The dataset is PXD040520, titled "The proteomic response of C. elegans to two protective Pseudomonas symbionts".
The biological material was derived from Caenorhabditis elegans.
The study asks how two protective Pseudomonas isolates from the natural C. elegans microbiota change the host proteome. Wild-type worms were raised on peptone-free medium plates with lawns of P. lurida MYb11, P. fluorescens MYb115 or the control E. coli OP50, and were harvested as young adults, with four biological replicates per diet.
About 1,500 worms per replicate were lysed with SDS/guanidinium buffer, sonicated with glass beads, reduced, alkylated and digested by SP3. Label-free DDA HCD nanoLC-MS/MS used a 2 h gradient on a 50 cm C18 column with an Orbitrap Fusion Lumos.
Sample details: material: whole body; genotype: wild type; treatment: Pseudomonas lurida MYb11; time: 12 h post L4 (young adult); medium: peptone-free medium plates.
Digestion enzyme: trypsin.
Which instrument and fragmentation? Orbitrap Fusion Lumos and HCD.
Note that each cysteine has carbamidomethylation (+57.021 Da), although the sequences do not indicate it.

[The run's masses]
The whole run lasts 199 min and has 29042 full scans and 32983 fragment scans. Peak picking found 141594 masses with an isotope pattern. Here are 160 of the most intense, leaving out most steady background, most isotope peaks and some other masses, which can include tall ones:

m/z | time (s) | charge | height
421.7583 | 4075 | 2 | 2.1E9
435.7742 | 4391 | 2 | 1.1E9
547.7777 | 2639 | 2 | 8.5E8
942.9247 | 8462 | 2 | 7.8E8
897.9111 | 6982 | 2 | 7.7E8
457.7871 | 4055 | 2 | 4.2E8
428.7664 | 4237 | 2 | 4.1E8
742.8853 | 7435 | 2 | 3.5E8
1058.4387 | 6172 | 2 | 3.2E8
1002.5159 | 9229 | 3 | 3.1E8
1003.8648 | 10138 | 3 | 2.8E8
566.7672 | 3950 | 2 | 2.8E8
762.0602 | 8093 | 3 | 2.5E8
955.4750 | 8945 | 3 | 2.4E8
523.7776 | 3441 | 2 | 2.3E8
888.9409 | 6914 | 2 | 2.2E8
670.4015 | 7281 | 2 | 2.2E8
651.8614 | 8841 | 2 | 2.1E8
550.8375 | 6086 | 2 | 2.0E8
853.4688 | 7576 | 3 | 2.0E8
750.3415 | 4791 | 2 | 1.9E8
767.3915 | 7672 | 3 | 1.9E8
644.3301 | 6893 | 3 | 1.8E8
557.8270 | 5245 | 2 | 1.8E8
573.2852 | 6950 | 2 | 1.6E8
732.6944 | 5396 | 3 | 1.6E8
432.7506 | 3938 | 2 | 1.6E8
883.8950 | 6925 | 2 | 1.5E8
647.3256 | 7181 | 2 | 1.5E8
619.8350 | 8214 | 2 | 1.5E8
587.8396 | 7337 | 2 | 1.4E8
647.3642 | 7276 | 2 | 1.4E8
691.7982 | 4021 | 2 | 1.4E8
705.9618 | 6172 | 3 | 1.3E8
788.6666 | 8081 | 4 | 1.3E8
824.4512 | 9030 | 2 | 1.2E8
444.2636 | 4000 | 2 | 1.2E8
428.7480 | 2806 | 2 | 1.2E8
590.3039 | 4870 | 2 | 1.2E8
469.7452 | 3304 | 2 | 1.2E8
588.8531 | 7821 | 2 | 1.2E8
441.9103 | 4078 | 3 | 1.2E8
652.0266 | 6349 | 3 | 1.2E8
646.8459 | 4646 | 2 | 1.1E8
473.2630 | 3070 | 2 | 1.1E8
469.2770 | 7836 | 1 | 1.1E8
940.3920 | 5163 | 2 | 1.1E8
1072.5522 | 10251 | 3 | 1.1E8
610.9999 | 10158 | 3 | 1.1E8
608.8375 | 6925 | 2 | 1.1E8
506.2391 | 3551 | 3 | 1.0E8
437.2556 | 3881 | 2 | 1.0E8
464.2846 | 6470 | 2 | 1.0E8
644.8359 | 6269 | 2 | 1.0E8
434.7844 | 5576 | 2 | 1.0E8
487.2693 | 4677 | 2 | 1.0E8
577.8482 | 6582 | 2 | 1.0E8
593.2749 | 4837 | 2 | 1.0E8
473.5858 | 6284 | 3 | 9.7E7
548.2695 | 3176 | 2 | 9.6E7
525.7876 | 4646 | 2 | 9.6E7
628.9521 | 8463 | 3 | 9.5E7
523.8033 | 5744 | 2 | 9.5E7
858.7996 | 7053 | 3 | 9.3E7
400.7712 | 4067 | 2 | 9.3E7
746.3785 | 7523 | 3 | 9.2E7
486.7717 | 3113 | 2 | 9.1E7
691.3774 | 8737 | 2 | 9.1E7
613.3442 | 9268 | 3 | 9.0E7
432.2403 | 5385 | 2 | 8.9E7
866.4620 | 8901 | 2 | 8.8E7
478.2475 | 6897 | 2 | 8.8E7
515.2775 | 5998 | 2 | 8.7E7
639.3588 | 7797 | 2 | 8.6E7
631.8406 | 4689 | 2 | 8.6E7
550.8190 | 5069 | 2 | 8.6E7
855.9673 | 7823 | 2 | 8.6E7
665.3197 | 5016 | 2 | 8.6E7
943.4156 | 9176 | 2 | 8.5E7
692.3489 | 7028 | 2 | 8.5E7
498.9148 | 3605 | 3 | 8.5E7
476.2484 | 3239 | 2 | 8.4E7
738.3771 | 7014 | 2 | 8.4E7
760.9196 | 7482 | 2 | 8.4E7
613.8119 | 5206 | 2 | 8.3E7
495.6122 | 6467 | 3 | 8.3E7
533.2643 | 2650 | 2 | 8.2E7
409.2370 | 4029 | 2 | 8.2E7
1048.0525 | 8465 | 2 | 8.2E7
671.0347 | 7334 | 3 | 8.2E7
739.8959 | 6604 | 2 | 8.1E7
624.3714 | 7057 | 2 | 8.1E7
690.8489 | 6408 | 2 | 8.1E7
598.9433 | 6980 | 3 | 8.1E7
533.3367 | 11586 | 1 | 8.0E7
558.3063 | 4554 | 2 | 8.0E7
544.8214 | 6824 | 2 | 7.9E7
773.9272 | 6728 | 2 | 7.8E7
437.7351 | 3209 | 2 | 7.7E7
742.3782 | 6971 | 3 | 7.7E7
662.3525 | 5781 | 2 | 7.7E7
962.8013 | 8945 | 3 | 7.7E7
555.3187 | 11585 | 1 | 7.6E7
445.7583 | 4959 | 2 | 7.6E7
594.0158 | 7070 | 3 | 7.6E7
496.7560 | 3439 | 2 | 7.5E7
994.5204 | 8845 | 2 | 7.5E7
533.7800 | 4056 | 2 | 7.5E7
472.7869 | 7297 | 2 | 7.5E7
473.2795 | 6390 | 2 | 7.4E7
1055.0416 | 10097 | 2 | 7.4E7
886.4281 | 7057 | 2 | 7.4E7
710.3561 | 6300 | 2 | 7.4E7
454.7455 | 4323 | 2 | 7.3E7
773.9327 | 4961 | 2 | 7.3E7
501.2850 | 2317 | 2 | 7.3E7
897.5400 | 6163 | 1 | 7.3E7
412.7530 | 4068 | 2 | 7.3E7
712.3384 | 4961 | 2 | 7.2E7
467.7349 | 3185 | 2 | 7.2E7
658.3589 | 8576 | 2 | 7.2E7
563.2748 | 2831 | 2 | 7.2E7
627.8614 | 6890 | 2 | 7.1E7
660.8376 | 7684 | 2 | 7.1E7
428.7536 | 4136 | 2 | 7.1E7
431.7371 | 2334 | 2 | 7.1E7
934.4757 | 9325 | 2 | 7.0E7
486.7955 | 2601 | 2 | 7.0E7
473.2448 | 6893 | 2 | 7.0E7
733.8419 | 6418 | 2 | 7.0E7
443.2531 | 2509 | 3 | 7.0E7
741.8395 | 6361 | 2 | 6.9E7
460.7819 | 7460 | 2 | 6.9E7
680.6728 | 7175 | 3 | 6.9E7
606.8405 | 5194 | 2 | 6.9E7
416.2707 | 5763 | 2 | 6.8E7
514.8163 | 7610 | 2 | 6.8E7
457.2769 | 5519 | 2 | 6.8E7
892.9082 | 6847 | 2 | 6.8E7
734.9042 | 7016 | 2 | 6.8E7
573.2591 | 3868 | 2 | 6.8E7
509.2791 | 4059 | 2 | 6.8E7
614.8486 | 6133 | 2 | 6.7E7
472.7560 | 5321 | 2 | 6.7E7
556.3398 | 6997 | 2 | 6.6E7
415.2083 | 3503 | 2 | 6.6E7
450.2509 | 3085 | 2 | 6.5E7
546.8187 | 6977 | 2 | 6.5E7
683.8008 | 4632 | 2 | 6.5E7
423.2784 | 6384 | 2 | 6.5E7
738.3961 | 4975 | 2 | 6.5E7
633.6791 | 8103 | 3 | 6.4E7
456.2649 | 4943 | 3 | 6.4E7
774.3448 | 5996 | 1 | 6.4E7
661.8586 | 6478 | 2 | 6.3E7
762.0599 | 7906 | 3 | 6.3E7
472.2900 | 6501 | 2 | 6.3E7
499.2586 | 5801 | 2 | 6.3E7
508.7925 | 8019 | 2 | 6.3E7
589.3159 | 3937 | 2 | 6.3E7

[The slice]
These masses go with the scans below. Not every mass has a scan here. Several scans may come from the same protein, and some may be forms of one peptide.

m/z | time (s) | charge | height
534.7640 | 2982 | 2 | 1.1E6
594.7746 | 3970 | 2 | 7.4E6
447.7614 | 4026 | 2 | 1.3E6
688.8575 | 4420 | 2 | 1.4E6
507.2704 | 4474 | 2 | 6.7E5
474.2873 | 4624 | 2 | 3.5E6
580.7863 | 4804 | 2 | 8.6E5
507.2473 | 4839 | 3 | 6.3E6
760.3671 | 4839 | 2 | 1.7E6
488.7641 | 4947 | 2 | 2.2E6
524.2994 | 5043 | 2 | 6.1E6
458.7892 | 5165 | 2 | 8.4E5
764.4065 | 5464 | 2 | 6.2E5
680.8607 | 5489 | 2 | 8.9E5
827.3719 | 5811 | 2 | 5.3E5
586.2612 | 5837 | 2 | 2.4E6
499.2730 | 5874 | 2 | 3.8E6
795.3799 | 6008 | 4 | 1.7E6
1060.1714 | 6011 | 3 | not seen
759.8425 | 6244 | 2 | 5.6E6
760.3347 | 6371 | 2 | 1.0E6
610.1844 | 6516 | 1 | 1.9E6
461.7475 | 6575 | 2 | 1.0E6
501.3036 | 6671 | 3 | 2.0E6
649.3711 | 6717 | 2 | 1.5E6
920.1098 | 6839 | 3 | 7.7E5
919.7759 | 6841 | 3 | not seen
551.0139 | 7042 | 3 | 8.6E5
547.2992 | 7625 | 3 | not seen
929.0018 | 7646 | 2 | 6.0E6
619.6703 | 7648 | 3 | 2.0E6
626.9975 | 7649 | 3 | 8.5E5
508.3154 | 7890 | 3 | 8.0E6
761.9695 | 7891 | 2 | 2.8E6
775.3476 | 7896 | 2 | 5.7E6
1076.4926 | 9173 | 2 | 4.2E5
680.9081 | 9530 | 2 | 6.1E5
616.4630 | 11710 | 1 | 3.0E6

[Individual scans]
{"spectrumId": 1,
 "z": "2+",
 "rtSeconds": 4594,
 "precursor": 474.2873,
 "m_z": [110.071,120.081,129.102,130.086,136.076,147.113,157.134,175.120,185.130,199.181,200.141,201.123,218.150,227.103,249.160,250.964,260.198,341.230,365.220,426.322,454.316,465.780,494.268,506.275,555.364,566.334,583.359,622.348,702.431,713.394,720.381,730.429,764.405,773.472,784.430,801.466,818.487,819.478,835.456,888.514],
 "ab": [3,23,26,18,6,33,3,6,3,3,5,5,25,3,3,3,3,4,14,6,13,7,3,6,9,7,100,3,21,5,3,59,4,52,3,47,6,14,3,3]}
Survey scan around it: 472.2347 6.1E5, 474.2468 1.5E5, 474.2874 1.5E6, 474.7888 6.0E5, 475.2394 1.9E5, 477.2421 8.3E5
Explained peaks: y(1) +K 147.113, y(2) +A 218.150, y(3) +F 365.220, y(4) +E 494.268, b(3) +RIA 341.230, b(4) +I 454.316, b(5) +E 583.359, b(6) +F 730.429, b(7) +A 801.466, y(1)-H2O 129.102, y(1)-NH3 130.086, y(2)-H2O 200.141, y(2)-NH3 201.123, b(5)-NH3 566.334, a(4) 426.322, a(5) 555.364, a(6) 702.431, a(7) 773.472, prec-NH3(2+) 465.780, int IA-CO 157.134, int IA 185.130, immonium F 120.081
ID: RIAIEFAK
Assignment confidence: high, 99%
From: Glutamate dehydrogenase (gdh-1, Q23621)

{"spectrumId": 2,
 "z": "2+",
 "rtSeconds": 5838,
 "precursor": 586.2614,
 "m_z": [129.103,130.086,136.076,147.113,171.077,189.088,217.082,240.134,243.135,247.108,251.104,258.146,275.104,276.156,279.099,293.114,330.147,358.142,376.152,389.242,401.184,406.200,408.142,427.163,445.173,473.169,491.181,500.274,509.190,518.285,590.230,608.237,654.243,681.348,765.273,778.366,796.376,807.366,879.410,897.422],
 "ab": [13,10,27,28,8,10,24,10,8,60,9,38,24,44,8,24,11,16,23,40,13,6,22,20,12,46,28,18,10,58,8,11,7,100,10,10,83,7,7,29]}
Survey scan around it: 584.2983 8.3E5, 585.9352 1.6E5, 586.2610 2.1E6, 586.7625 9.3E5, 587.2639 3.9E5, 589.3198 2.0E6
Explained peaks: y(1) +K 147.113, y(2) +E 276.156, y(3) +I 389.242, y(4) +E 518.285, y(5) +Y 681.348, y(6) +D 796.376, y(7) +T 897.422, b(2) +[Gln->pyro-Glu]-QY 275.104, b(3) +T 376.152, b(4) +D 491.181, b(5) +Y 654.243, y(1)-H2O 129.103, y(1)-NH3 130.086, y(2)-H2O 258.146, y(4)-H2O 500.274, y(6)-H2O 778.366, y(7)-H2O 879.410, b(3)-H2O 358.142, b(4)-H2O 473.169, b(6)-H2O 765.273, a(2) 247.108, int TD-CO 189.088, int TD 217.082, int EI 243.135, int DY-CO 251.104, int DY 279.099, int YE 293.114, int YEI 406.200, int DYE 408.142, int TDYE 509.190, immonium Y 136.076
ID: [Gln->pyro-Glu]-QYTDYEIEK
Assignment confidence: high, 99%
From: Glutamate dehydrogenase (gdh-1, Q23621)

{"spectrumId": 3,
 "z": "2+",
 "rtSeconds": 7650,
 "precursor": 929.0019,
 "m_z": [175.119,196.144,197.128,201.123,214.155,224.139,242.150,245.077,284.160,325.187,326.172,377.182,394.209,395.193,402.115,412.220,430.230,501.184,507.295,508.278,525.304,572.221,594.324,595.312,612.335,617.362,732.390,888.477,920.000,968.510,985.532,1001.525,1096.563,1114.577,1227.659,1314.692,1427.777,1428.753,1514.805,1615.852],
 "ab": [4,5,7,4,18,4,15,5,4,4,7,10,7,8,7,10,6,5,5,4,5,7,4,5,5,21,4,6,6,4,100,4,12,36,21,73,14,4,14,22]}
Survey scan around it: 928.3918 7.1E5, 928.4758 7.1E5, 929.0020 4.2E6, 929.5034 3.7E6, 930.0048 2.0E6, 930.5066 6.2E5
Explained peaks: y(1) +R 175.119, y(5) 617.362, y(6) +D 732.390, y(8) +GV 888.477, y(9) +P 985.532, y(10) +E 1114.577, y(11) +I 1227.659, y(12) +S 1314.692, y(13) +I 1427.777, y(14) +S 1514.805, y(15) +T 1615.852, b(2) +QI 242.150, b(4) +TS 430.230, y(9)-NH3 968.510, y(10)-H2O 1096.563, b(2)-H2O 224.139, b(3)-H2O 325.187, b(3)-NH3 326.172, b(4)-H2O 412.220, b(5)-H2O 525.304, b(6)-H2O 612.335, a(2) 214.155, prec-H2O(2+) 920.000, int SI 201.123
ID: QITSISIEPGVDIEVTR
Assignment confidence: high, 99%
From: Small ribosomal subunit protein uS10 (rps-20, Q8WQA8)

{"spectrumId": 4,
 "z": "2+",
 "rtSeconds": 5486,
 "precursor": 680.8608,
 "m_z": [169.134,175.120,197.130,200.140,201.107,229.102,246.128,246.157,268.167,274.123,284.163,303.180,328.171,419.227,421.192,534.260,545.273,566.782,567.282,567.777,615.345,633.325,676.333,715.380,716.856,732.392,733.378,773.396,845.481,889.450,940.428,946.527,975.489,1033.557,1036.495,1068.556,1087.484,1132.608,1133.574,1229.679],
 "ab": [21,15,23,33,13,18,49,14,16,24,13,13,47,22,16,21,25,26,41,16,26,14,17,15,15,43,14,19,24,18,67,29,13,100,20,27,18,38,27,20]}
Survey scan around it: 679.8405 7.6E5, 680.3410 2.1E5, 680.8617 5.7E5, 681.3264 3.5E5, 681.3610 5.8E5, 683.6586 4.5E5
Explained peaks: y(4) 419.227, y(5) +D 534.260, y(6) +V 633.325, y(7) +V 732.392, y(8) +I 845.481, y(9) +T 946.527, y(10) +S 1033.557, y(12) +PV 1229.679, y(12)(2+) 615.345, b(2) +MP 229.102, b(3) +V 328.171, a(2) 201.107, int PV-CO 169.134, int PV 197.130, int PVS 284.163
ID: MPVSTIVVDSANK
Assignment confidence: high, 99%
From: Splicing factor U2AF 65 kDa subunit (uaf-1, P90978)

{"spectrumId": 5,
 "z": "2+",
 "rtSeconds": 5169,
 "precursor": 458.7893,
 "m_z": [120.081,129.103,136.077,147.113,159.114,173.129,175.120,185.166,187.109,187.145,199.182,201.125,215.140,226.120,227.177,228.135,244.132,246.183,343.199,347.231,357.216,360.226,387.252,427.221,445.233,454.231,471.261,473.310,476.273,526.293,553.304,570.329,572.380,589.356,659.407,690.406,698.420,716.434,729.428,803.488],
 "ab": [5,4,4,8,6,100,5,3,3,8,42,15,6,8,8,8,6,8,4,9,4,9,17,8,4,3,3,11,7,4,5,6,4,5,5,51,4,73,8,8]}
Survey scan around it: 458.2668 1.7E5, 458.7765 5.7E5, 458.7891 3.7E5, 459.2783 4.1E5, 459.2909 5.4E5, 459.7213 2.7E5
Explained peaks: y(1) +K 147.113, y(2) +V 246.183, y(3) +T 347.231, y(4) +E 476.273, y(5) +I 589.356, y(6) +T 690.406, y(7) +I 803.488, b(2) +LI 227.177, y(1)-H2O 129.103, a(2) 199.182, int TIET 445.233
ID: LITIETVK
Assignment confidence: high, 99%
From: DUF7596 domain-containing protein (C01B10.11, Q3Y3Z9)
Probable co-eluting peptide: SIGSVLNVK (2+, m/z 458.78): b(2) 201.125, y(3) 360.226, y(4) 473.310, y(5) 572.380, y(7) 716.434

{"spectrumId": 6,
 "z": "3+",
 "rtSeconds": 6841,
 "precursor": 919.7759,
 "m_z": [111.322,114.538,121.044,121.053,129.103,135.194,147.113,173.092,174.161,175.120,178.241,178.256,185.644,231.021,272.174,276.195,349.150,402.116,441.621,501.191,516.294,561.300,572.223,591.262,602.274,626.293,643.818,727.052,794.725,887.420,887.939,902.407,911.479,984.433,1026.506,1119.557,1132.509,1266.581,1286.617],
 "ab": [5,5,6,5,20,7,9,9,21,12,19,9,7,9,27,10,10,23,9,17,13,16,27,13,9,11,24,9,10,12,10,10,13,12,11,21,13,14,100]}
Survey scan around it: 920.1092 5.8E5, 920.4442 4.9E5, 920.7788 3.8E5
Explained peaks: y(1) +K 147.113, y(6) 561.300, y(10) 911.479, y(11) +D 1026.506, y(13) +PY 1286.617, y(13)(2+) 643.818, b(2) +TA 173.092, y(1)-H2O 129.103, int SFN 349.150
ID: TASSTFVAGTSSFNLPYDGGHVSGNVGK
Assignment confidence: low, 60%
Lower-ranked matches: something unlisted [low, 40%]
From: Peptidase A1 domain-containing protein (asp-8, O16338), if the peptide is right

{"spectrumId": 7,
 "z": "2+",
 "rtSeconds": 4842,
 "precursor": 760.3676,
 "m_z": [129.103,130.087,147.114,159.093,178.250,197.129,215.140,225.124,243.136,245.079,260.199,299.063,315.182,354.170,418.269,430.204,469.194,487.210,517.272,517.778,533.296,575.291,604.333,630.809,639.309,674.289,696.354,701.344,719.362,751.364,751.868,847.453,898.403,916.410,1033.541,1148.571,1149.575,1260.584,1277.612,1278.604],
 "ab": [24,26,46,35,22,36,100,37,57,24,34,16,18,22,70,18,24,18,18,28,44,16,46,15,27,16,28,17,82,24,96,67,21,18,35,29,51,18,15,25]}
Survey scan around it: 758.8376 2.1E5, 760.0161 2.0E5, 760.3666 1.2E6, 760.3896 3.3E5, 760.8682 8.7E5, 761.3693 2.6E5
Explained peaks: y(1) +K 147.114, y(2) +I 260.199, y(4) +GT 418.269, y(5) +N[Deamidated] 533.296, y(6) +A 604.333, y(7) +D 719.362, y(8) +K 847.453, y(9) +W 1033.541, y(9)(2+) 517.272, y(10) +D 1148.571, y(11) +E 1277.612, y(11)(2+) 639.309, b(2) +EL 243.136, b(4) +ED 487.210, b(7) +WKD 916.410, y(1)-H2O 129.103, y(1)-NH3 130.087, y(7)-H2O 701.344, y(11)-NH3 1260.584, b(2)-H2O 225.124, b(3)-H2O 354.170, b(4)-H2O 469.194, b(7)-H2O 898.403, a(2) 215.140, prec-H2O(2+) 751.364, int ED 245.079, int WK 315.182, immonium W 159.093
ID: ELEDWKDAN[Deamidated]GTIK
Assignment confidence: high, 99%
From: Glutamate dehydrogenase (gdh-1, Q23621)

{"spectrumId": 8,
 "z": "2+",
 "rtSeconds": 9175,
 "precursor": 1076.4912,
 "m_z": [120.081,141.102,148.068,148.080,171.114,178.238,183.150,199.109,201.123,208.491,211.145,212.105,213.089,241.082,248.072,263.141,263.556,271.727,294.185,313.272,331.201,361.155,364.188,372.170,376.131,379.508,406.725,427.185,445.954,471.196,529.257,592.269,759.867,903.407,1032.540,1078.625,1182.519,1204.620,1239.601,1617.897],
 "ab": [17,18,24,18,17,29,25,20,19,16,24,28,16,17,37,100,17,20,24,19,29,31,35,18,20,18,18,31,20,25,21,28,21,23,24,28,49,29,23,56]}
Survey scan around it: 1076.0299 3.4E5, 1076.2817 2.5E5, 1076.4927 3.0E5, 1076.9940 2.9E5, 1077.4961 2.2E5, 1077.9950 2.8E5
Explained peaks: no assignments
ID: unknown

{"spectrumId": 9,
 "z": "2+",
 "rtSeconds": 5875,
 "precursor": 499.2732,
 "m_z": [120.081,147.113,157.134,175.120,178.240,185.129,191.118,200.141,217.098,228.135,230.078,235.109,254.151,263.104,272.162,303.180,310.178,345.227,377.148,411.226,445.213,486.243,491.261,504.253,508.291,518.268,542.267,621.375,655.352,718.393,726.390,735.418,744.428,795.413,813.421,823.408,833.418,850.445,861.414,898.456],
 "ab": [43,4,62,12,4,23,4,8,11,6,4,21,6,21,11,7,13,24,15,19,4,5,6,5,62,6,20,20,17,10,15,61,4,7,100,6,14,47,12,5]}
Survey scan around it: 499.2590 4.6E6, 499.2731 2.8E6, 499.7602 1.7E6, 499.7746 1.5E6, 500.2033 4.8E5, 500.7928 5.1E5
Explained peaks: y(1) +K 147.113, y(2) +Y 310.178, y(3) +T 411.226, y(4) +M 542.267, y(5) +L 655.352, y(6) +A 726.390, y(7) +S 813.421, b(2) +AL 185.129, b(3) +S 272.162, y(7)-H2O 795.413, b(3)-H2O 254.151, a(2) 157.134
ID: ALSALMTYK
Assignment confidence: high, 99%
From: Glutamate dehydrogenase (gdh-1, Q23621)
Probable co-eluting peptide: FDNLYGIR (2+, m/z 499.26): y(1) 175.120, b(2) 263.104, y(3) 345.227, b(3) 377.148, y(4) 508.291, y(5) 621.375, y(6) 735.418, b(7) 823.408, y(7) 850.445

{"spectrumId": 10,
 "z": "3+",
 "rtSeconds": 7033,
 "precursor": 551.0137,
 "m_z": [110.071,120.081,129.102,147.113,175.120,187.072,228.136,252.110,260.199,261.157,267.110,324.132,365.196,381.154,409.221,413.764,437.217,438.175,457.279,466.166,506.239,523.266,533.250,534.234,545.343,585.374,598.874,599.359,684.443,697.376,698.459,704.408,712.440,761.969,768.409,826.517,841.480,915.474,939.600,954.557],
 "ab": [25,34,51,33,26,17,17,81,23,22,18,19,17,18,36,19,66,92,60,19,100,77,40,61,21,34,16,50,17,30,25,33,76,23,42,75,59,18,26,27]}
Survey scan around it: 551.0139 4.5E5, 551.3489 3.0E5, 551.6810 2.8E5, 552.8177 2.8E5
Explained peaks: y(1) +K 147.113, y(2) +N 261.157, y(4) +PV 457.279, y(5) +K 585.374, y(6) +I 698.459, y(8) +GA 826.517, y(8)(2+) 413.764, y(9) +L 939.600, y(12)(2+) +SGI 598.874, y(15)(2+) +NLV 761.969, b(6) 599.359, b(7) +I 712.440, y(1)-H2O 129.102, a(7) 684.443, prec-NH3(3+) 545.343
ID: KNLVSGILGAIKPVNK
Assignment confidence: high, 99%
From: Glutamate dehydrogenase (gdh-1, Q23621)

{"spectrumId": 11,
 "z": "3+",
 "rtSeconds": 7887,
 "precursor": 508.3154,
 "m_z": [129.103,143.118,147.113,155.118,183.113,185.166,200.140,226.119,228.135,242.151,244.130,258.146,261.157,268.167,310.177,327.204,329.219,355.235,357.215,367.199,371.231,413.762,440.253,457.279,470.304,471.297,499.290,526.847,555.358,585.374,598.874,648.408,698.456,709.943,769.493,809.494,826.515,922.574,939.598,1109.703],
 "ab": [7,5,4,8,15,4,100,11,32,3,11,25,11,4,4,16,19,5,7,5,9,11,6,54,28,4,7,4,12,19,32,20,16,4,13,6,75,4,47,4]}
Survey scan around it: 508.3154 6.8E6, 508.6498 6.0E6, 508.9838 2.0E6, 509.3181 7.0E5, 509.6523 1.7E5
Against scan 10, this peptide measures about 128.09 Da lighter. Shared peaks include scan 10's y(2), y(4), y(5), y(6), y(8), y(8)(2+), y(9) and y(12)(2+).
Explained peaks: y(1) +K 147.113, y(2) +N 261.157, y(4) +PV 457.279, y(5) +K 585.374, y(6) +I 698.456, y(7) +A 769.493, y(8) +G 826.515, y(8)(2+) 413.762, y(9) +L 939.598, y(9)(2+) 470.304, y(10)(2+) +I 526.847, y(11) +G 1109.703, y(11)(2+) 555.358, y(12)(2+) +S 598.874, y(13)(2+) +V 648.408, b(2) +NL 228.135, b(3) +V 327.204, y(1)-H2O 129.103, y(2)-NH3 244.130, y(4)-NH3 440.253, y(8)-NH3 809.494, y(9)-NH3 922.574, b(3)-NH3 310.177, a(2) 200.140, int LGA 242.151, int SGI 258.146, int ILGA 355.235, int LVSG 357.215, int SGIL 371.231
ID: NLVSGILGAIKPVNK
Assignment confidence: high, 99%
From: Glutamate dehydrogenase (gdh-1, Q23621)

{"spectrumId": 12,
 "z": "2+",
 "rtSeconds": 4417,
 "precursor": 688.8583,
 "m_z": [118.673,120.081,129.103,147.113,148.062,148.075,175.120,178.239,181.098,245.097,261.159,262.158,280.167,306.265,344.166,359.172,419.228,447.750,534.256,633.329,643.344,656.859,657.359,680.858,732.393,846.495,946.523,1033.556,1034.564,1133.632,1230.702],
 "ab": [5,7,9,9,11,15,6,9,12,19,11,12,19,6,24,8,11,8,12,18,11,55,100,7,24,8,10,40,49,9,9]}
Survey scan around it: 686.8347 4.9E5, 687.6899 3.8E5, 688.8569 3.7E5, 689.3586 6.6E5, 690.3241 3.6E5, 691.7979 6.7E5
Compared with scan 4, this peptide measures about 15.99 Da heavier. Shared peaks include that scan's y(4), y(5), y(6), y(7), y(9) and y(10). Shifted by that mass: scan 4's b(2) to 245.097, b(3) to 344.166.
Explained peaks: y(1) +K 147.113, y(2) +N 261.159, y(4) +SA 419.228, y(5) +D 534.256, y(6) +V 633.329, y(7) +V 732.393, y(9) +TI 946.523, y(10) +S 1033.556, b(2) +M[Oxidation]P 245.097, b(3) +V 344.166, y(1)-H2O 129.103, b(2)-CH4SO 181.098, b(3)-CH4SO 280.167, prec-CH4SO(2+) 656.859, y(10) iso1 1034.564
ID: M[Oxidation]PVSTIVVDSANK
Assignment confidence: high, 99%
From: Splicing factor U2AF 65 kDa subunit (uaf-1, P90978)

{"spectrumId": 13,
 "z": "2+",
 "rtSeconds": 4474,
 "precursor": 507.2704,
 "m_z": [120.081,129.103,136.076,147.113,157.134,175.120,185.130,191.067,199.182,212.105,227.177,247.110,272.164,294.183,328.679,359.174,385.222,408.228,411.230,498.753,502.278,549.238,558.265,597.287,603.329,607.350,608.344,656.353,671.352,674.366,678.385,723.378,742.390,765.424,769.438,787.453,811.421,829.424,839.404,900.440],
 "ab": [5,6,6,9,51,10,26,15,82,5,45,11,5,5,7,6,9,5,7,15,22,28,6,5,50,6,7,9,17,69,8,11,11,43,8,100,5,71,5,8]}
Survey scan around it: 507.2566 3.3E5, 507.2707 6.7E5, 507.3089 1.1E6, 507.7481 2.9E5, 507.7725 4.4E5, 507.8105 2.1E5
Relative to scan 9, the neutral mass is about 15.99 Da heavier. The peaks in common include that scan's b(2), b(3), y(1) and y(3). Moved by the same mass: that scan's y(4) to 558.265, y(5) to 671.352, y(6) to 742.390, y(7) to 829.424.
Explained peaks: y(1) +K 147.113, y(3) +TY 411.230, y(4) +M[Oxidation] 558.265, y(5) +L 671.352, y(6) +A 742.390, y(7) +S 829.424, b(2) +AL 185.130, b(3) +S 272.164, b(6) +ALM[Oxidation] 603.329, y(1)-H2O 129.103, y(5)-CH4SO 607.350, y(7)-CH4SO 765.424, y(7)-H2O 811.421, a(2) 157.134, immonium Y 136.076
ID: ALSALM[Oxidation]TYK
Assignment confidence: high, 99%
From: Glutamate dehydrogenase (gdh-1, Q23621)

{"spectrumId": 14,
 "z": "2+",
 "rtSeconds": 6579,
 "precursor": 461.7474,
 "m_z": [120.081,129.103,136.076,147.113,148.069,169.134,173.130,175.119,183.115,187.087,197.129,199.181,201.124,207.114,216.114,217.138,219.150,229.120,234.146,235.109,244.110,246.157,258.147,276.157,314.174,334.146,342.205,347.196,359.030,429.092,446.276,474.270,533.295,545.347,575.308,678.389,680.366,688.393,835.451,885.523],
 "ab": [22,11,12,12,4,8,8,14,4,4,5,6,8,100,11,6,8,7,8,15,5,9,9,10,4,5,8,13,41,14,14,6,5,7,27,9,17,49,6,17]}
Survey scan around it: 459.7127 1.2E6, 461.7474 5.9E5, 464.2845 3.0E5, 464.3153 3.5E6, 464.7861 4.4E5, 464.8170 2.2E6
Explained peaks: y(1) +K 147.113, y(2) +E 276.157, y(3) +A 347.196, y(5) +DL 575.308, y(6) +L 688.393, y(7) +F 835.451, b(2) +SF 235.109, y(1)-H2O 129.103, y(2)-H2O 258.147, a(2) 207.114, int LD-CO 201.124, int LD 229.120, int LAE 314.174, int LDL 342.205, immonium F 120.081
ID: SFLDLAEK
Assignment confidence: high, 99%
From: Cytosolic Fe-S cluster assembly factor NUBP1 homolog (nubp-1, Q93459)

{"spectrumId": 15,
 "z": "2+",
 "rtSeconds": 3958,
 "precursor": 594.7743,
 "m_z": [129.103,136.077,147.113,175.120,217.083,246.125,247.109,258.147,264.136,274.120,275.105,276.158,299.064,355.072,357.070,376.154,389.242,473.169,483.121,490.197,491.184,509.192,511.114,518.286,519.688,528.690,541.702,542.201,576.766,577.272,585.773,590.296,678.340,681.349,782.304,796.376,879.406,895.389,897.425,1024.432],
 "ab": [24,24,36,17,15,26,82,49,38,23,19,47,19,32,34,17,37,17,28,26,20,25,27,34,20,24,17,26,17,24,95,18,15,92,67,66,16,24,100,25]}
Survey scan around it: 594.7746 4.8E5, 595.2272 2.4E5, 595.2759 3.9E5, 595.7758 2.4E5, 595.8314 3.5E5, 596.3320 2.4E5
Compared with scan 2, this peptide measures about 17.03 Da heavier. Shared peaks include scan 2's y(1), y(2), y(3), y(4), y(5), y(6) and y(7).
Explained peaks: y(1) +K 147.113, y(2) +E 276.158, y(3) +I 389.242, y(4) +E 518.286, y(5) +Y 681.349, y(6) +D 796.376, y(7) +T 897.425, y(1)-H2O 129.103, y(2)-H2O 258.147, y(7)-H2O 879.406, b(2)-H2O 274.120, b(2)-NH3 275.105, b(3)-NH3 376.154, b(4)-H2O 490.197, b(4)-NH3 491.184, b(6)-H2O 782.304, b(7)-H2O 895.389, b(8)-H2O 1024.432, a(2) 264.136, prec-H2O(2+) 585.773, int TD 217.083, int TDYE 509.192, immonium Y 136.077
ID: QYTDYEIEK
Assignment confidence: high, 99%
From: Glutamate dehydrogenase (gdh-1, Q23621)

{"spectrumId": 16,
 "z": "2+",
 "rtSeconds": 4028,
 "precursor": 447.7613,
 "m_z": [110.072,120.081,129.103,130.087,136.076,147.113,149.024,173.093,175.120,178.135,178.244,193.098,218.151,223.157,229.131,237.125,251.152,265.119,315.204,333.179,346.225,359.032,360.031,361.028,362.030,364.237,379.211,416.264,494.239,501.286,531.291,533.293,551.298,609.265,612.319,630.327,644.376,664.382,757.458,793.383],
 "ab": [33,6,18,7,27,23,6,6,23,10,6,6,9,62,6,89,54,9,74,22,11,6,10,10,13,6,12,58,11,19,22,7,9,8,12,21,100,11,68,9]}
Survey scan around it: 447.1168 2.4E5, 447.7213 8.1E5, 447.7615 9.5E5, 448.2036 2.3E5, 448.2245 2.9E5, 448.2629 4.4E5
Explained peaks: y(1) +R 175.120, y(4) +GIA 416.264, y(5) +D 531.291, y(6) +I 644.376, y(7) +L 757.458, b(2) +HL 251.152, b(3) +I 364.237, y(2)-NH3 229.131, b(3)-H2O 346.225, a(2) 223.157, immonium H 110.072
ID: HLIDGIAR
Assignment confidence: high, 99%
From: Nucleolar GTP-binding protein 1 (nog-1, O44411)

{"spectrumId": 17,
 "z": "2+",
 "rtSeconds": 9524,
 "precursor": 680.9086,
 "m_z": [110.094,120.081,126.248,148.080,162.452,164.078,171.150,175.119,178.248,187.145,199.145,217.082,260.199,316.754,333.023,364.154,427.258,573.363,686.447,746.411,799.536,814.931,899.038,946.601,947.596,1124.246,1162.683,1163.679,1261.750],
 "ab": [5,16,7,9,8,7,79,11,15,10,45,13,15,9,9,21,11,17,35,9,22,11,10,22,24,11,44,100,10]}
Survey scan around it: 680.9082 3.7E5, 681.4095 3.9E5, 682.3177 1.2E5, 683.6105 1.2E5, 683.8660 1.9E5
Explained peaks: y(2) +LK 260.199, y(5) +AEL 573.363, y(6) +L 686.447, y(7) +I 799.536, y(8) +F 946.601, y(10) +SE 1162.683, y(11) +V 1261.750, b(2) +VV 199.145, a(2) 171.150, int SE 217.082, int SEF 364.154, int ILAE 427.258, immonium F 120.081, y(8) iso1 947.596
ID: VVSEFILAELLK
Assignment confidence: high, 99%
From: Armadillo repeat-containing protein 4 (CELE_Y57A10A.27, Q9U210)

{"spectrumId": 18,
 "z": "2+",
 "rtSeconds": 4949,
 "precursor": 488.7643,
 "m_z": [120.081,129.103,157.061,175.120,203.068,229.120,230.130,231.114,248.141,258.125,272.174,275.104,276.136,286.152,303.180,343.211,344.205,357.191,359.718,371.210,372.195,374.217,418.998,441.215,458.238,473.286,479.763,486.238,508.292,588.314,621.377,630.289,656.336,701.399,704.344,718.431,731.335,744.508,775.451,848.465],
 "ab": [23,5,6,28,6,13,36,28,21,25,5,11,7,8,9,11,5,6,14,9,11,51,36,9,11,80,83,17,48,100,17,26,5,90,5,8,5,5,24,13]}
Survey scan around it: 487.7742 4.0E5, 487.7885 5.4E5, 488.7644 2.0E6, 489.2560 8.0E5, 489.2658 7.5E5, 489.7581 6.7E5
Explained peaks: y(1) +R 175.120, y(2) +Q 303.180, y(3) +A 374.217, y(4) +V 473.286, y(5) +D 588.314, y(6) +L 701.399, y(7) +F 848.465, b(2) +QF 276.136, y(2)-NH3 286.152, y(3)-NH3 357.191, b(2)-H2O 258.125, b(3)-H2O 371.210, b(3)-NH3 372.195, b(4)-H2O 486.238, a(2) 248.141, prec-H2O(2+) 479.763, int LD 229.120, immonium F 120.081
ID: QFLDVAQR
Assignment confidence: high, 99%
From: Splicing factor U2AF 65 kDa subunit (uaf-1, P90978)

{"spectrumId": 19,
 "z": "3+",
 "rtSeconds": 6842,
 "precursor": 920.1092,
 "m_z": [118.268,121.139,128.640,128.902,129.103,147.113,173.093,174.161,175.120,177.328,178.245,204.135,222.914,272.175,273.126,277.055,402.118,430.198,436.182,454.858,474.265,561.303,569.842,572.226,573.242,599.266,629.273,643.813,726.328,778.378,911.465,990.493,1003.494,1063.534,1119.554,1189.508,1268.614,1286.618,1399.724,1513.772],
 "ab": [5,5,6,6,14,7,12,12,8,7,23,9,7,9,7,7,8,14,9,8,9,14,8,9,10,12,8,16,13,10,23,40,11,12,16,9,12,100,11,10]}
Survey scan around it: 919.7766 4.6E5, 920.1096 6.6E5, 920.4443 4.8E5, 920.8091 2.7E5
Explained peaks: y(1) +K 147.113, y(2) +G 204.135, y(5) +GNV 474.265, y(6) +S 561.303, y(10) 911.465, y(13) +PYD 1286.618, y(13)(2+) 643.813, b(2) +TA 173.093, y(1)-H2O 129.103, y(13)-H2O 1268.614, b(5)-H2O 430.198, int SSFN 436.182
ID: TASSTFVAGTSSFNLPYDGGHVSGNVGK isolated at M+1
Assignment confidence: fairly high, 90%
From: Peptidase A1 domain-containing protein (asp-8, O16338)

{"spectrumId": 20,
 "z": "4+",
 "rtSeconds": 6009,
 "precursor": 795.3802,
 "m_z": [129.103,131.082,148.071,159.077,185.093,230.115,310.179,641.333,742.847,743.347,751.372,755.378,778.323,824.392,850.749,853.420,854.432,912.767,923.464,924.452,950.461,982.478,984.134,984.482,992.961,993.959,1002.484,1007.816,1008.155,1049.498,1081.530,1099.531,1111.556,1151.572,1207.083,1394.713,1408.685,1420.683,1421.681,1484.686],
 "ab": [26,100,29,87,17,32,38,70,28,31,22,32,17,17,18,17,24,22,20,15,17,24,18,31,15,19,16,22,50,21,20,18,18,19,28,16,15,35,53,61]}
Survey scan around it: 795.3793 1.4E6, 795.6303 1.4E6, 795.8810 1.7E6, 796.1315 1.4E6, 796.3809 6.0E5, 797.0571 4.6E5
Explained peaks: y(2) +YK 310.179, y(5) +PSF 641.333, y(6) +N 755.378, y(9) +EQV 1111.556, y(12) +PM[Oxidation]E 1484.686, y(12)(2+) 742.847, y(16)(2+) 992.961, y(17)(2+) +L 1049.498, b(2) +SA 159.077, b(3) +A 230.115, b(10) 982.478, b(11) +V 1081.530, y(1)-H2O 129.103, b(14)-H2O 1420.683, b(14)-NH3 1421.681, a(2) 131.082, int PS 185.093, y(12)(2+) iso1 743.347
ID: SAATLDAHSQVLDEQKPM[Oxidation]EEQVNPSFYK
Assignment confidence: medium, 75%
Lower-ranked matches: SAATLDAHSQVLDEQKP[Oxidation]MEEQVNPSFYK [very low, 15%]
From: Glutamate dehydrogenase (gdh-1, Q23621)

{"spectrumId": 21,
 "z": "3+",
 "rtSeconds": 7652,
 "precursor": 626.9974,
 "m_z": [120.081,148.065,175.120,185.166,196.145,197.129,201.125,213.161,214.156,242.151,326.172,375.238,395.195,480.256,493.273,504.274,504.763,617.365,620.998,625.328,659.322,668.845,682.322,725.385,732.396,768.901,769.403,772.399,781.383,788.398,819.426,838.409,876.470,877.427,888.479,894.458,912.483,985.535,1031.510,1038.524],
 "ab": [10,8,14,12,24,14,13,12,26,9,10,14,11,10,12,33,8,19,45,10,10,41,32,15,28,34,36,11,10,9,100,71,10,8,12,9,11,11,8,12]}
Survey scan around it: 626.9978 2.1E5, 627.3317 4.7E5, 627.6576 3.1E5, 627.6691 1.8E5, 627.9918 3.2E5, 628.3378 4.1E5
Relative to scan 3, this peptide measures about 21.98 Da heavier. The peaks in common include scan 3's b(2), y(1), y(5), y(6), y(8) and y(9).
Explained peaks: y(1) +R 175.120, y(3) +VT 375.238, y(5) +IE 617.365, y(6) +D 732.396, y(8) +GV 888.479, y(9) +P 985.535, y(9)(2+) 493.273, y(11)(2+) +IE[Cation:Na] 625.328, y(12)(2+) +S 668.845, y(13)(2+) +I 725.385, y(14)(2+) +S 768.901, y(15)(2+) +T 819.426, b(2) +QI 242.151, b(8) 894.458, b(3)-NH3 326.172, b(8)-NH3 877.427, b(10)-NH3 1031.510, a(2) 214.156, prec-H2O(3+) 620.998, int SI 201.125, y(14)(2+) iso1 769.403
ID: QITSISIEPGVDIEVTR plus a sodium ion in place of a proton (+21.982 Da), site not determined
Assignment confidence: fairly high, 90%
From: Small ribosomal subunit protein uS10 (rps-20, Q8WQA8)

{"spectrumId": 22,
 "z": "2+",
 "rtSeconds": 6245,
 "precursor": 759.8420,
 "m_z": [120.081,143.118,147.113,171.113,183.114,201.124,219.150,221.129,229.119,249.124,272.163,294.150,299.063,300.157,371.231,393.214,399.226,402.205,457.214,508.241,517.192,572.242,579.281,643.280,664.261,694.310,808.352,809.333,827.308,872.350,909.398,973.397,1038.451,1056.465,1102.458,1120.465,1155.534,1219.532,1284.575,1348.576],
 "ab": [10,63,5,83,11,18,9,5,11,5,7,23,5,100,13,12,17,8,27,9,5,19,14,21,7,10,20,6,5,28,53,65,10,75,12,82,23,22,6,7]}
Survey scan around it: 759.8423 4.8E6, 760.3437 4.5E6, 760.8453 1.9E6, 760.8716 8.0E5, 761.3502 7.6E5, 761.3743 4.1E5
Explained peaks: y(1) +K 147.113, y(2) +M[Oxidation] 294.150, y(3) +Y 457.214, y(4) +D 572.242, y(5) +A 643.280, y(7) +ND 872.350, y(8) +T 973.397, y(9) +F 1120.465, y(10) +V 1219.532, y(11) +E 1348.576, b(2) +GL 171.113, b(3) +E 300.157, b(4) +V 399.226, y(3)-CH4SO 393.214, y(4)-CH4SO 508.241, y(5)-CH4SO 579.281, y(6)-CH4SO 694.310, y(7)-CH4SO 808.352, y(8)-CH4SO 909.398, y(9)-CH4SO 1056.465, y(9)-H2O 1102.458, y(10)-CH4SO 1155.534, y(11)-CH4SO 1284.575, a(2) 143.118, a(3) 272.163, a(4) 371.231, int EV-CO 201.124, int FT-CO 221.129, int EV 229.119, int FT 249.124, immonium F 120.081
ID: GLEVFTNDADYM[Oxidation]K
Assignment confidence: high, 99%
From: Glutamate dehydrogenase (gdh-1, Q23621)

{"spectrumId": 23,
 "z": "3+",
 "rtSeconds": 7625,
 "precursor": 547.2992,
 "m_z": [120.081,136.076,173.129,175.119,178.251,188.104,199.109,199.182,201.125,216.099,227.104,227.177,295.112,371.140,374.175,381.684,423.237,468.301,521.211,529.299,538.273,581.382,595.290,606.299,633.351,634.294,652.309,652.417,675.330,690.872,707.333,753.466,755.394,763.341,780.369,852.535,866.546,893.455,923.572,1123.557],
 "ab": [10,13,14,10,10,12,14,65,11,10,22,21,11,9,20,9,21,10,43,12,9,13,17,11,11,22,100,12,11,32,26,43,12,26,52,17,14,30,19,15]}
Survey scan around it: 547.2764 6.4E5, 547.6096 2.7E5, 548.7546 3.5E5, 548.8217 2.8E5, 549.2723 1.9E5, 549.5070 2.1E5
Explained peaks: y(5) 581.382, y(6) +A 652.417, y(7) +T 753.466, y(8) +V 852.535, y(9) +A 923.572, b(2) +NT 216.099, a(2) 188.104
ID: NTIEMQAVTALAHLK
Assignment confidence: high, 99%
From: Nucleolar GTP-binding protein 1 (nog-1, O44411)
Probable co-eluting peptide: IIPEFM[Oxidation]IQGGDFTR (3+, m/z 547.28): y(1) 175.119, b(2) 227.177, y(3) 423.237, y(5) 595.290, y(6) 652.309, y(7) 780.369, y(8) 893.455

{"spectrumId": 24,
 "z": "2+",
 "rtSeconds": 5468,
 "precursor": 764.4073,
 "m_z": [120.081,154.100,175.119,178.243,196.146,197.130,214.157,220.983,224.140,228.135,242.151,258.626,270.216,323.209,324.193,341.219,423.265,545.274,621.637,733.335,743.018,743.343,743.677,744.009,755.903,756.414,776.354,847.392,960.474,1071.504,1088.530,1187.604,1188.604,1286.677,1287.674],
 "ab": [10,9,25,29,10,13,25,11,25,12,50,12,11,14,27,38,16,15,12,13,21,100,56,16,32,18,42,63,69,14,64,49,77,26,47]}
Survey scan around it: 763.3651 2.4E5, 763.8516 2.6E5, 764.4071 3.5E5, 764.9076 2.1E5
Explained peaks: y(1) +R 175.119, y(4) +NQQ 545.274, y(6) +CA 776.354, y(7) +A 847.392, y(8) +L 960.474, y(9) +Q 1088.530, y(10) +V 1187.604, y(11) +V 1286.677, b(2) +QL 242.151, b(3) +V 341.219, y(9)-NH3 1071.504, b(2)-H2O 224.140, b(3)-H2O 323.209, b(3)-NH3 324.193, b(4)-NH3 423.265, a(2) 214.157, prec-NH3(2+) 755.903, int VQ 228.135
ID: QLVVQLACANQQR
Assignment confidence: high, 99%
From: Splicing factor U2AF 65 kDa subunit (uaf-1, P90978)

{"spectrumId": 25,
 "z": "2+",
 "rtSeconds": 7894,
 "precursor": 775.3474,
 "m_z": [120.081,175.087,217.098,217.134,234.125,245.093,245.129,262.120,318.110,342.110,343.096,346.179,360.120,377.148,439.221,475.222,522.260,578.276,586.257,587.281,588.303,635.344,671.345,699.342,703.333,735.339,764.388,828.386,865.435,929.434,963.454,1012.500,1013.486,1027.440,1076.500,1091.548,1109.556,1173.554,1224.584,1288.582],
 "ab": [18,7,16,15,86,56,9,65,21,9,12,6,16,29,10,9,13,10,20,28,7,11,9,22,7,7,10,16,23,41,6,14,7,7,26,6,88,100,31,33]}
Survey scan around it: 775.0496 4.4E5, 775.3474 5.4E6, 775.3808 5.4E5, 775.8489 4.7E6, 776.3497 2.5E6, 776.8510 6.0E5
Explained peaks: y(3) +YEK 439.221, y(4) +M[Oxidation] 586.257, y(5) +L 699.342, y(6) +E 828.386, y(7) +T 929.434, y(8) +F 1076.500, y(9) +P 1173.554, y(9)(2+) 587.281, y(10) +D 1288.582, b(2) +NF 262.120, b(3) +D 377.148, y(4)-CH4SO 522.260, y(5)-CH4SO 635.344, y(6)-CH4SO 764.388, y(7)-CH4SO 865.435, y(8)-CH4SO 1012.500, y(9)-CH4SO 1109.556, y(9)-H2O(2+) 578.276, y(10)-CH4SO 1224.584, b(2)-NH3 245.093, b(3)-NH3 360.120, a(2) 234.125, int PF-CO 217.134, int PF 245.129, int PFT 346.179, int PFTE 475.222, int PFTEL 588.303, int PFTELM[Oxidation] 735.339, immonium F 120.081
ID: NFDPFTELM[Oxidation]YEK
Assignment confidence: high, 99%
From: Glutamate dehydrogenase (gdh-1, Q23621)

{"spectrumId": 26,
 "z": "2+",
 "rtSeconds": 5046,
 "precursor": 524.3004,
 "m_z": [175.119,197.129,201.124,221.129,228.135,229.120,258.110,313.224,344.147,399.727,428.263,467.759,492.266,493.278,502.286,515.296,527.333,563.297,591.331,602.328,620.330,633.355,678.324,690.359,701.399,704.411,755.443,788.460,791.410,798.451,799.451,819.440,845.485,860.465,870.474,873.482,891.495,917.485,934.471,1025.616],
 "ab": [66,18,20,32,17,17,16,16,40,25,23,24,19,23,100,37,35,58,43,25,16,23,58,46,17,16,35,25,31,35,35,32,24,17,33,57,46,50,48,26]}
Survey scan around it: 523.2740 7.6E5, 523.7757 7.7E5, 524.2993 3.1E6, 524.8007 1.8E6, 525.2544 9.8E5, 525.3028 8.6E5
Explained peaks: no assignments
ID: no peptide assigned

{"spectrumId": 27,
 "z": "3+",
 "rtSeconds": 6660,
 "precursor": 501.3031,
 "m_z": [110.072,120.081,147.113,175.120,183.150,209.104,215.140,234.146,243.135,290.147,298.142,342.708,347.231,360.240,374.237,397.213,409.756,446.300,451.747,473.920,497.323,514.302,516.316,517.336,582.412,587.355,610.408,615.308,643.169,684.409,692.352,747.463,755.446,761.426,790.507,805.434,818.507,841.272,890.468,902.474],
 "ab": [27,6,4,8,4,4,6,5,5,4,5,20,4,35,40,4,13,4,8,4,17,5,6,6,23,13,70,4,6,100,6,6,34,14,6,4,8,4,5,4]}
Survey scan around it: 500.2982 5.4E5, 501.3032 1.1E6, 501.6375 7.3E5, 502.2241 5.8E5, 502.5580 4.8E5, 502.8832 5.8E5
Explained peaks: y(1) +R 175.120, y(4) +EVL 516.316, y(5) +A 587.355, y(6) +P 684.409, y(6)(2+) 342.708, y(7) +A 755.446, b(4) 497.323, b(5) +L 610.408, b(6) +H 747.463, b(6)(2+) 374.237, b(7) +A 818.507, b(7)(2+) 409.756, a(5) 582.412, a(7) 790.507, int HA 209.104, int PAE 298.142, int PAEV 397.213, immonium H 110.072
ID: RLINLHAPAEVLR
Assignment confidence: high, 99%
From: Small ribosomal subunit protein uS10 (rps-20, Q8WQA8)

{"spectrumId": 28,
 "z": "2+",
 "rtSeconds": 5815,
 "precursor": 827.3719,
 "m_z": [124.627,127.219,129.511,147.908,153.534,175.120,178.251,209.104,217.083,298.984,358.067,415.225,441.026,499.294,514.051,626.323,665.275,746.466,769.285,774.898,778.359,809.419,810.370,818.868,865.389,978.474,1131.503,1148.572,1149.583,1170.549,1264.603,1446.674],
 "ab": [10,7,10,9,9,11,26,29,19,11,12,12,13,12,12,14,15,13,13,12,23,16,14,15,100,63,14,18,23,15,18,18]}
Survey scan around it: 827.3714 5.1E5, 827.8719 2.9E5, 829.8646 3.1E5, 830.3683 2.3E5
Explained peaks: y(1) +R 175.120, y(5) 665.275, y(6) +L 778.359, y(7) +S 865.389, y(8) +I 978.474, y(10) +GL 1148.572, b(2) +TD 217.083, b(11)-H2O 1131.503, prec-NH3(2+) 818.868, y(10) iso1 1149.583
ID: TDSSDGLISLCSNER
Assignment confidence: high, 99%
From: N-acetyltransferase domain-containing protein (anat-1, G5EDH7)

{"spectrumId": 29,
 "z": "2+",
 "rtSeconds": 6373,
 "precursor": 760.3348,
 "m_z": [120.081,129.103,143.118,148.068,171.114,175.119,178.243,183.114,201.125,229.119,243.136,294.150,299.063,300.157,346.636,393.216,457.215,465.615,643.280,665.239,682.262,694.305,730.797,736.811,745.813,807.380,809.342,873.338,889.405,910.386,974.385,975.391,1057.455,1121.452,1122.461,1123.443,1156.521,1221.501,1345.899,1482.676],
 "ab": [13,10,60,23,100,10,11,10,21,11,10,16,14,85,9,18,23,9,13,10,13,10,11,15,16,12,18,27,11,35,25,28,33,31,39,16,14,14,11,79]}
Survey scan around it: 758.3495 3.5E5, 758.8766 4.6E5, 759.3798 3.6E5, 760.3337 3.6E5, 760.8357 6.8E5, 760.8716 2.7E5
Compared with scan 22, this peptide measures about 0.99 Da heavier. The peaks in common include scan 22's b(2), b(3), y(2), y(3) and y(5). Shifted by that mass: scan 22's y(7) to 873.338, y(8) to 974.385, y(9) to 1121.452.
Explained peaks: y(2) +M[Oxidation]K 294.150, y(3) +Y 457.215, y(5) +AD 643.280, y(7) +N[Deamidated]D 873.338, y(8) +T 974.385, y(9) +F 1121.452, b(2) +GL 171.114, b(3) +E 300.157, y(1)-H2O 129.103, y(3)-CH4SO 393.216, y(6)-CH4SO 694.305, y(7)-CH4SO 809.342, y(8)-CH4SO 910.386, y(9)-CH4SO 1057.455, y(10)-CH4SO 1156.521, a(2) 143.118, int EV-CO 201.125, int EV 229.119, int LE 243.136, immonium F 120.081, y(8) iso1 975.391, y(9) iso1 1122.461
ID: GLEVFTN[Deamidated]DADYM[Oxidation]K
Assignment confidence: fairly high, 95%
From: Glutamate dehydrogenase (gdh-1, Q23621)

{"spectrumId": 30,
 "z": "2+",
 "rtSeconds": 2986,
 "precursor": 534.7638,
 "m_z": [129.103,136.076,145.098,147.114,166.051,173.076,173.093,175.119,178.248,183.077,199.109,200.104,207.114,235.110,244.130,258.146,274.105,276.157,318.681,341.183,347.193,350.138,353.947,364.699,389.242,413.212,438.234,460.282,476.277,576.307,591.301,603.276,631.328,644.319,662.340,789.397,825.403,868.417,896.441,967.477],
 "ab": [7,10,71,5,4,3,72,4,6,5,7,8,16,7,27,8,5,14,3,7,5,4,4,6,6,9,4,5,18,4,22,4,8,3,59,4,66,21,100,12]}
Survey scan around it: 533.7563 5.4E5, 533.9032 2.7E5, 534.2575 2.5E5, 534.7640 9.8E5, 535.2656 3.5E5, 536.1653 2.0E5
Explained peaks: y(1) +K 147.114, y(2) +E 276.157, y(3) +I 389.242, y(4) +S 476.277, y(5) +N[Deamidated] 591.301, y(6) +A 662.340, y(7) +Y 825.403, y(8) +A 896.441, y(9) +A 967.477, b(2) +TA 173.093, b(3) +A 244.130, y(1)-H2O 129.103, y(2)-H2O 258.146, a(2) 145.098, int AY-CO 207.114, int AY 235.110, int AN[Deamidated]S 274.105, int YAN[Deamidated] 350.138, immonium Y 136.076
ID: TAAYAN[Deamidated]SIEK
Assignment confidence: high, 99%
From: Glutamate dehydrogenase (gdh-1, Q23621)

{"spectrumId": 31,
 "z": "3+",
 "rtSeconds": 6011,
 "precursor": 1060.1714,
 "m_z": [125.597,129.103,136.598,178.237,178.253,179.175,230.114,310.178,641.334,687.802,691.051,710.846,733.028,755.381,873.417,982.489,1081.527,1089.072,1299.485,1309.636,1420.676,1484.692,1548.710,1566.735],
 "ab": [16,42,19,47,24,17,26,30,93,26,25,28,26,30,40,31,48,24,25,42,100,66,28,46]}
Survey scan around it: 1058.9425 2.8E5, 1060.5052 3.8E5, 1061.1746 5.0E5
Explained peaks: y(2) +YK 310.178, y(5) +PSF 641.334, y(6) +N 755.381, y(8) +QV 982.489, y(12) 1484.692, b(3) +SAA 230.114, b(11) 1081.527, b(13) +LD 1309.636, b(15) +EQ 1566.735, y(1)-H2O 129.103, b(14)-H2O 1420.676, b(14)-H2O(2+) 710.846, b(15)-H2O 1548.710
ID: SAATLDAHSQVLDEQKPM[Oxidation]EEQVNPSFYK
Assignment confidence: fairly high, 85%
Lower-ranked matches: SAATLDAHSQVLDEQKP[Oxidation]MEEQVNPSFYK [very low, 5%]
From: Glutamate dehydrogenase (gdh-1, Q23621)

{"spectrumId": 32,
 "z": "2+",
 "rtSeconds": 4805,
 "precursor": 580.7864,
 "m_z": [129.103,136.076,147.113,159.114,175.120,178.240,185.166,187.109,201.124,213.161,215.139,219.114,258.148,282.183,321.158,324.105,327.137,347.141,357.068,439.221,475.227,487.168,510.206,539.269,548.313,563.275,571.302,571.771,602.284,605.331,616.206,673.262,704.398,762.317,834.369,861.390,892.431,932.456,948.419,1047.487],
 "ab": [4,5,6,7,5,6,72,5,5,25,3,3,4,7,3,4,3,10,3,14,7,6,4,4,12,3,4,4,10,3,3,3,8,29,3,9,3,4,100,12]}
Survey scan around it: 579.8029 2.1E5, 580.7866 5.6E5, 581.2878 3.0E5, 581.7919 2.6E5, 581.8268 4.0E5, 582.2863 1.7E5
Explained peaks: y(1) +K 147.113, y(3) +YE 439.221, y(4) +Y 602.284, y(5) +C 762.317, y(6) +V 861.390, y(7) +S 948.419, y(8) +V 1047.487, b(2) +LV 213.161, y(1)-H2O 129.103, y(2)-H2O 258.148, b(3)-H2O 282.183, a(2) 185.166, int VS-CO 159.114, int VS 187.109, int CY 324.105, int YY 327.137, int SVC 347.141, int CYY 487.168, int SVCY 510.206, int CYYE 616.206, immonium Y 136.076
ID: LVSVCYYEK
Assignment confidence: high, 99%
From: Actin-related protein 2/3 complex subunit (arx-3, A0A3P6PCS5)

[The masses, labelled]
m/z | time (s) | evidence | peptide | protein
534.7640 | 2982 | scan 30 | TAAYAN[Deamidated]SIEK | gdh-1
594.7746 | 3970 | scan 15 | QYTDYEIEK | gdh-1
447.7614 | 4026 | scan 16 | HLIDGIAR | nog-1
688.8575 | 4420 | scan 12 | M[Oxidation]PVSTIVVDSANK | uaf-1
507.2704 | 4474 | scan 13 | ALSALM[Oxidation]TYK | gdh-1
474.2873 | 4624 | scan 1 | RIAIEFAK | gdh-1
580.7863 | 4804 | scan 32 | LVSVCYYEK | arx-3
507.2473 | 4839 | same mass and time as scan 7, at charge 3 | ELEDWKDAN[Deamidated]GTIK | gdh-1
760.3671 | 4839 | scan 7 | ELEDWKDAN[Deamidated]GTIK | gdh-1
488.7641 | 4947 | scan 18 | QFLDVAQR | uaf-1
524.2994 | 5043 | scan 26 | unknown | -
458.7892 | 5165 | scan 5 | LITIETVK | C01B10.11
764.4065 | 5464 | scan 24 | QLVVQLACANQQR | uaf-1
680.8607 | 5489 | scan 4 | MPVSTIVVDSANK | uaf-1
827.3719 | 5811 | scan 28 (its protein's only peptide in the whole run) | TDSSDGLISLCSNER | anat-1 (rests on one peptide)
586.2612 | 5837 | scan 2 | [Gln->pyro-Glu]-QYTDYEIEK | gdh-1
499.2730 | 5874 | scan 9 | ALSALMTYK | gdh-1
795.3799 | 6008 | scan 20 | SAATLDAHSQVLDEQKPM[Oxidation]EEQVNPSFYK (site uncertain) | gdh-1
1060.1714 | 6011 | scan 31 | SAATLDAHSQVLDEQKPM[Oxidation]EEQVNPSFYK (site uncertain) | gdh-1
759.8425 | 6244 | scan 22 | GLEVFTNDADYM[Oxidation]K | gdh-1
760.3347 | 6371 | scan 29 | GLEVFTN[Deamidated]DADYM[Oxidation]K | gdh-1
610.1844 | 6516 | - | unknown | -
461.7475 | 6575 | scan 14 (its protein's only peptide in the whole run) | SFLDLAEK | nubp-1 (rests on one peptide)
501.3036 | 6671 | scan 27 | RLINLHAPAEVLR | rps-20
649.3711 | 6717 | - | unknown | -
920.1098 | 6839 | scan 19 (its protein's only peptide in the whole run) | TASSTFVAGTSSFNLPYDGGHVSGNVGK isolated at M+1 | asp-8 (rests on one peptide)
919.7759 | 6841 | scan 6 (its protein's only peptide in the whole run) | TASSTFVAGTSSFNLPYDGGHVSGNVGK (uncertain) | asp-8, if the peptide is right (rests on one peptide)
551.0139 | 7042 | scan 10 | KNLVSGILGAIKPVNK | gdh-1
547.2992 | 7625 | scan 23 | NTIEMQAVTALAHLK | nog-1
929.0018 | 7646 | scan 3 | QITSISIEPGVDIEVTR | rps-20
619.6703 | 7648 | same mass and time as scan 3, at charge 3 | QITSISIEPGVDIEVTR | rps-20
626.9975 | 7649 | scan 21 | QITSISIEPGVDIEVTR and a sodium ion in place of a proton (+21.982 Da), position not fixed by the fragments | rps-20
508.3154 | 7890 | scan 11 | NLVSGILGAIKPVNK | gdh-1
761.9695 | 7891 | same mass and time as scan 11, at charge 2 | NLVSGILGAIKPVNK | gdh-1
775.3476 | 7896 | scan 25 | NFDPFTELM[Oxidation]YEK | gdh-1
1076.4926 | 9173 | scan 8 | unknown | -
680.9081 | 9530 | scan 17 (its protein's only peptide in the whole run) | VVSEFILAELLK | Armadillo repeat-containing protein 4 (Q9U210) (rests on one peptide)
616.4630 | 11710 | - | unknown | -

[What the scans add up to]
- Scans 1, 2, 7, 9, 10, 11, 13, 15, 20, 22, 25, 29, 30 and 31: 10 peptides of Glutamate dehydrogenase (gdh-1, Q23621). These scans cover residues 18-45, 77-92, 141-149, 170-178, 182-189, 257-269, 325-337, 344-355 and 514-523 of its 536 residues.
- Scans 3, 21 and 27: 2 peptides of Small ribosomal subunit protein uS10 (rps-20, Q8WQA8). These scans cover residues 86-115 of its 117 residues.
- Scans 4, 12, 18 and 24: 3 peptides of Splicing factor U2AF 65 kDa subunit (uaf-1, P90978). These scans cover residues 16-23, 280-292 and 360-372 of its 496 residues.
- Scans 16 and 23: 2 peptides of Nucleolar GTP-binding protein 1 (nog-1, O44411). These scans cover residues 105-112 and 235-249 of its 681 residues.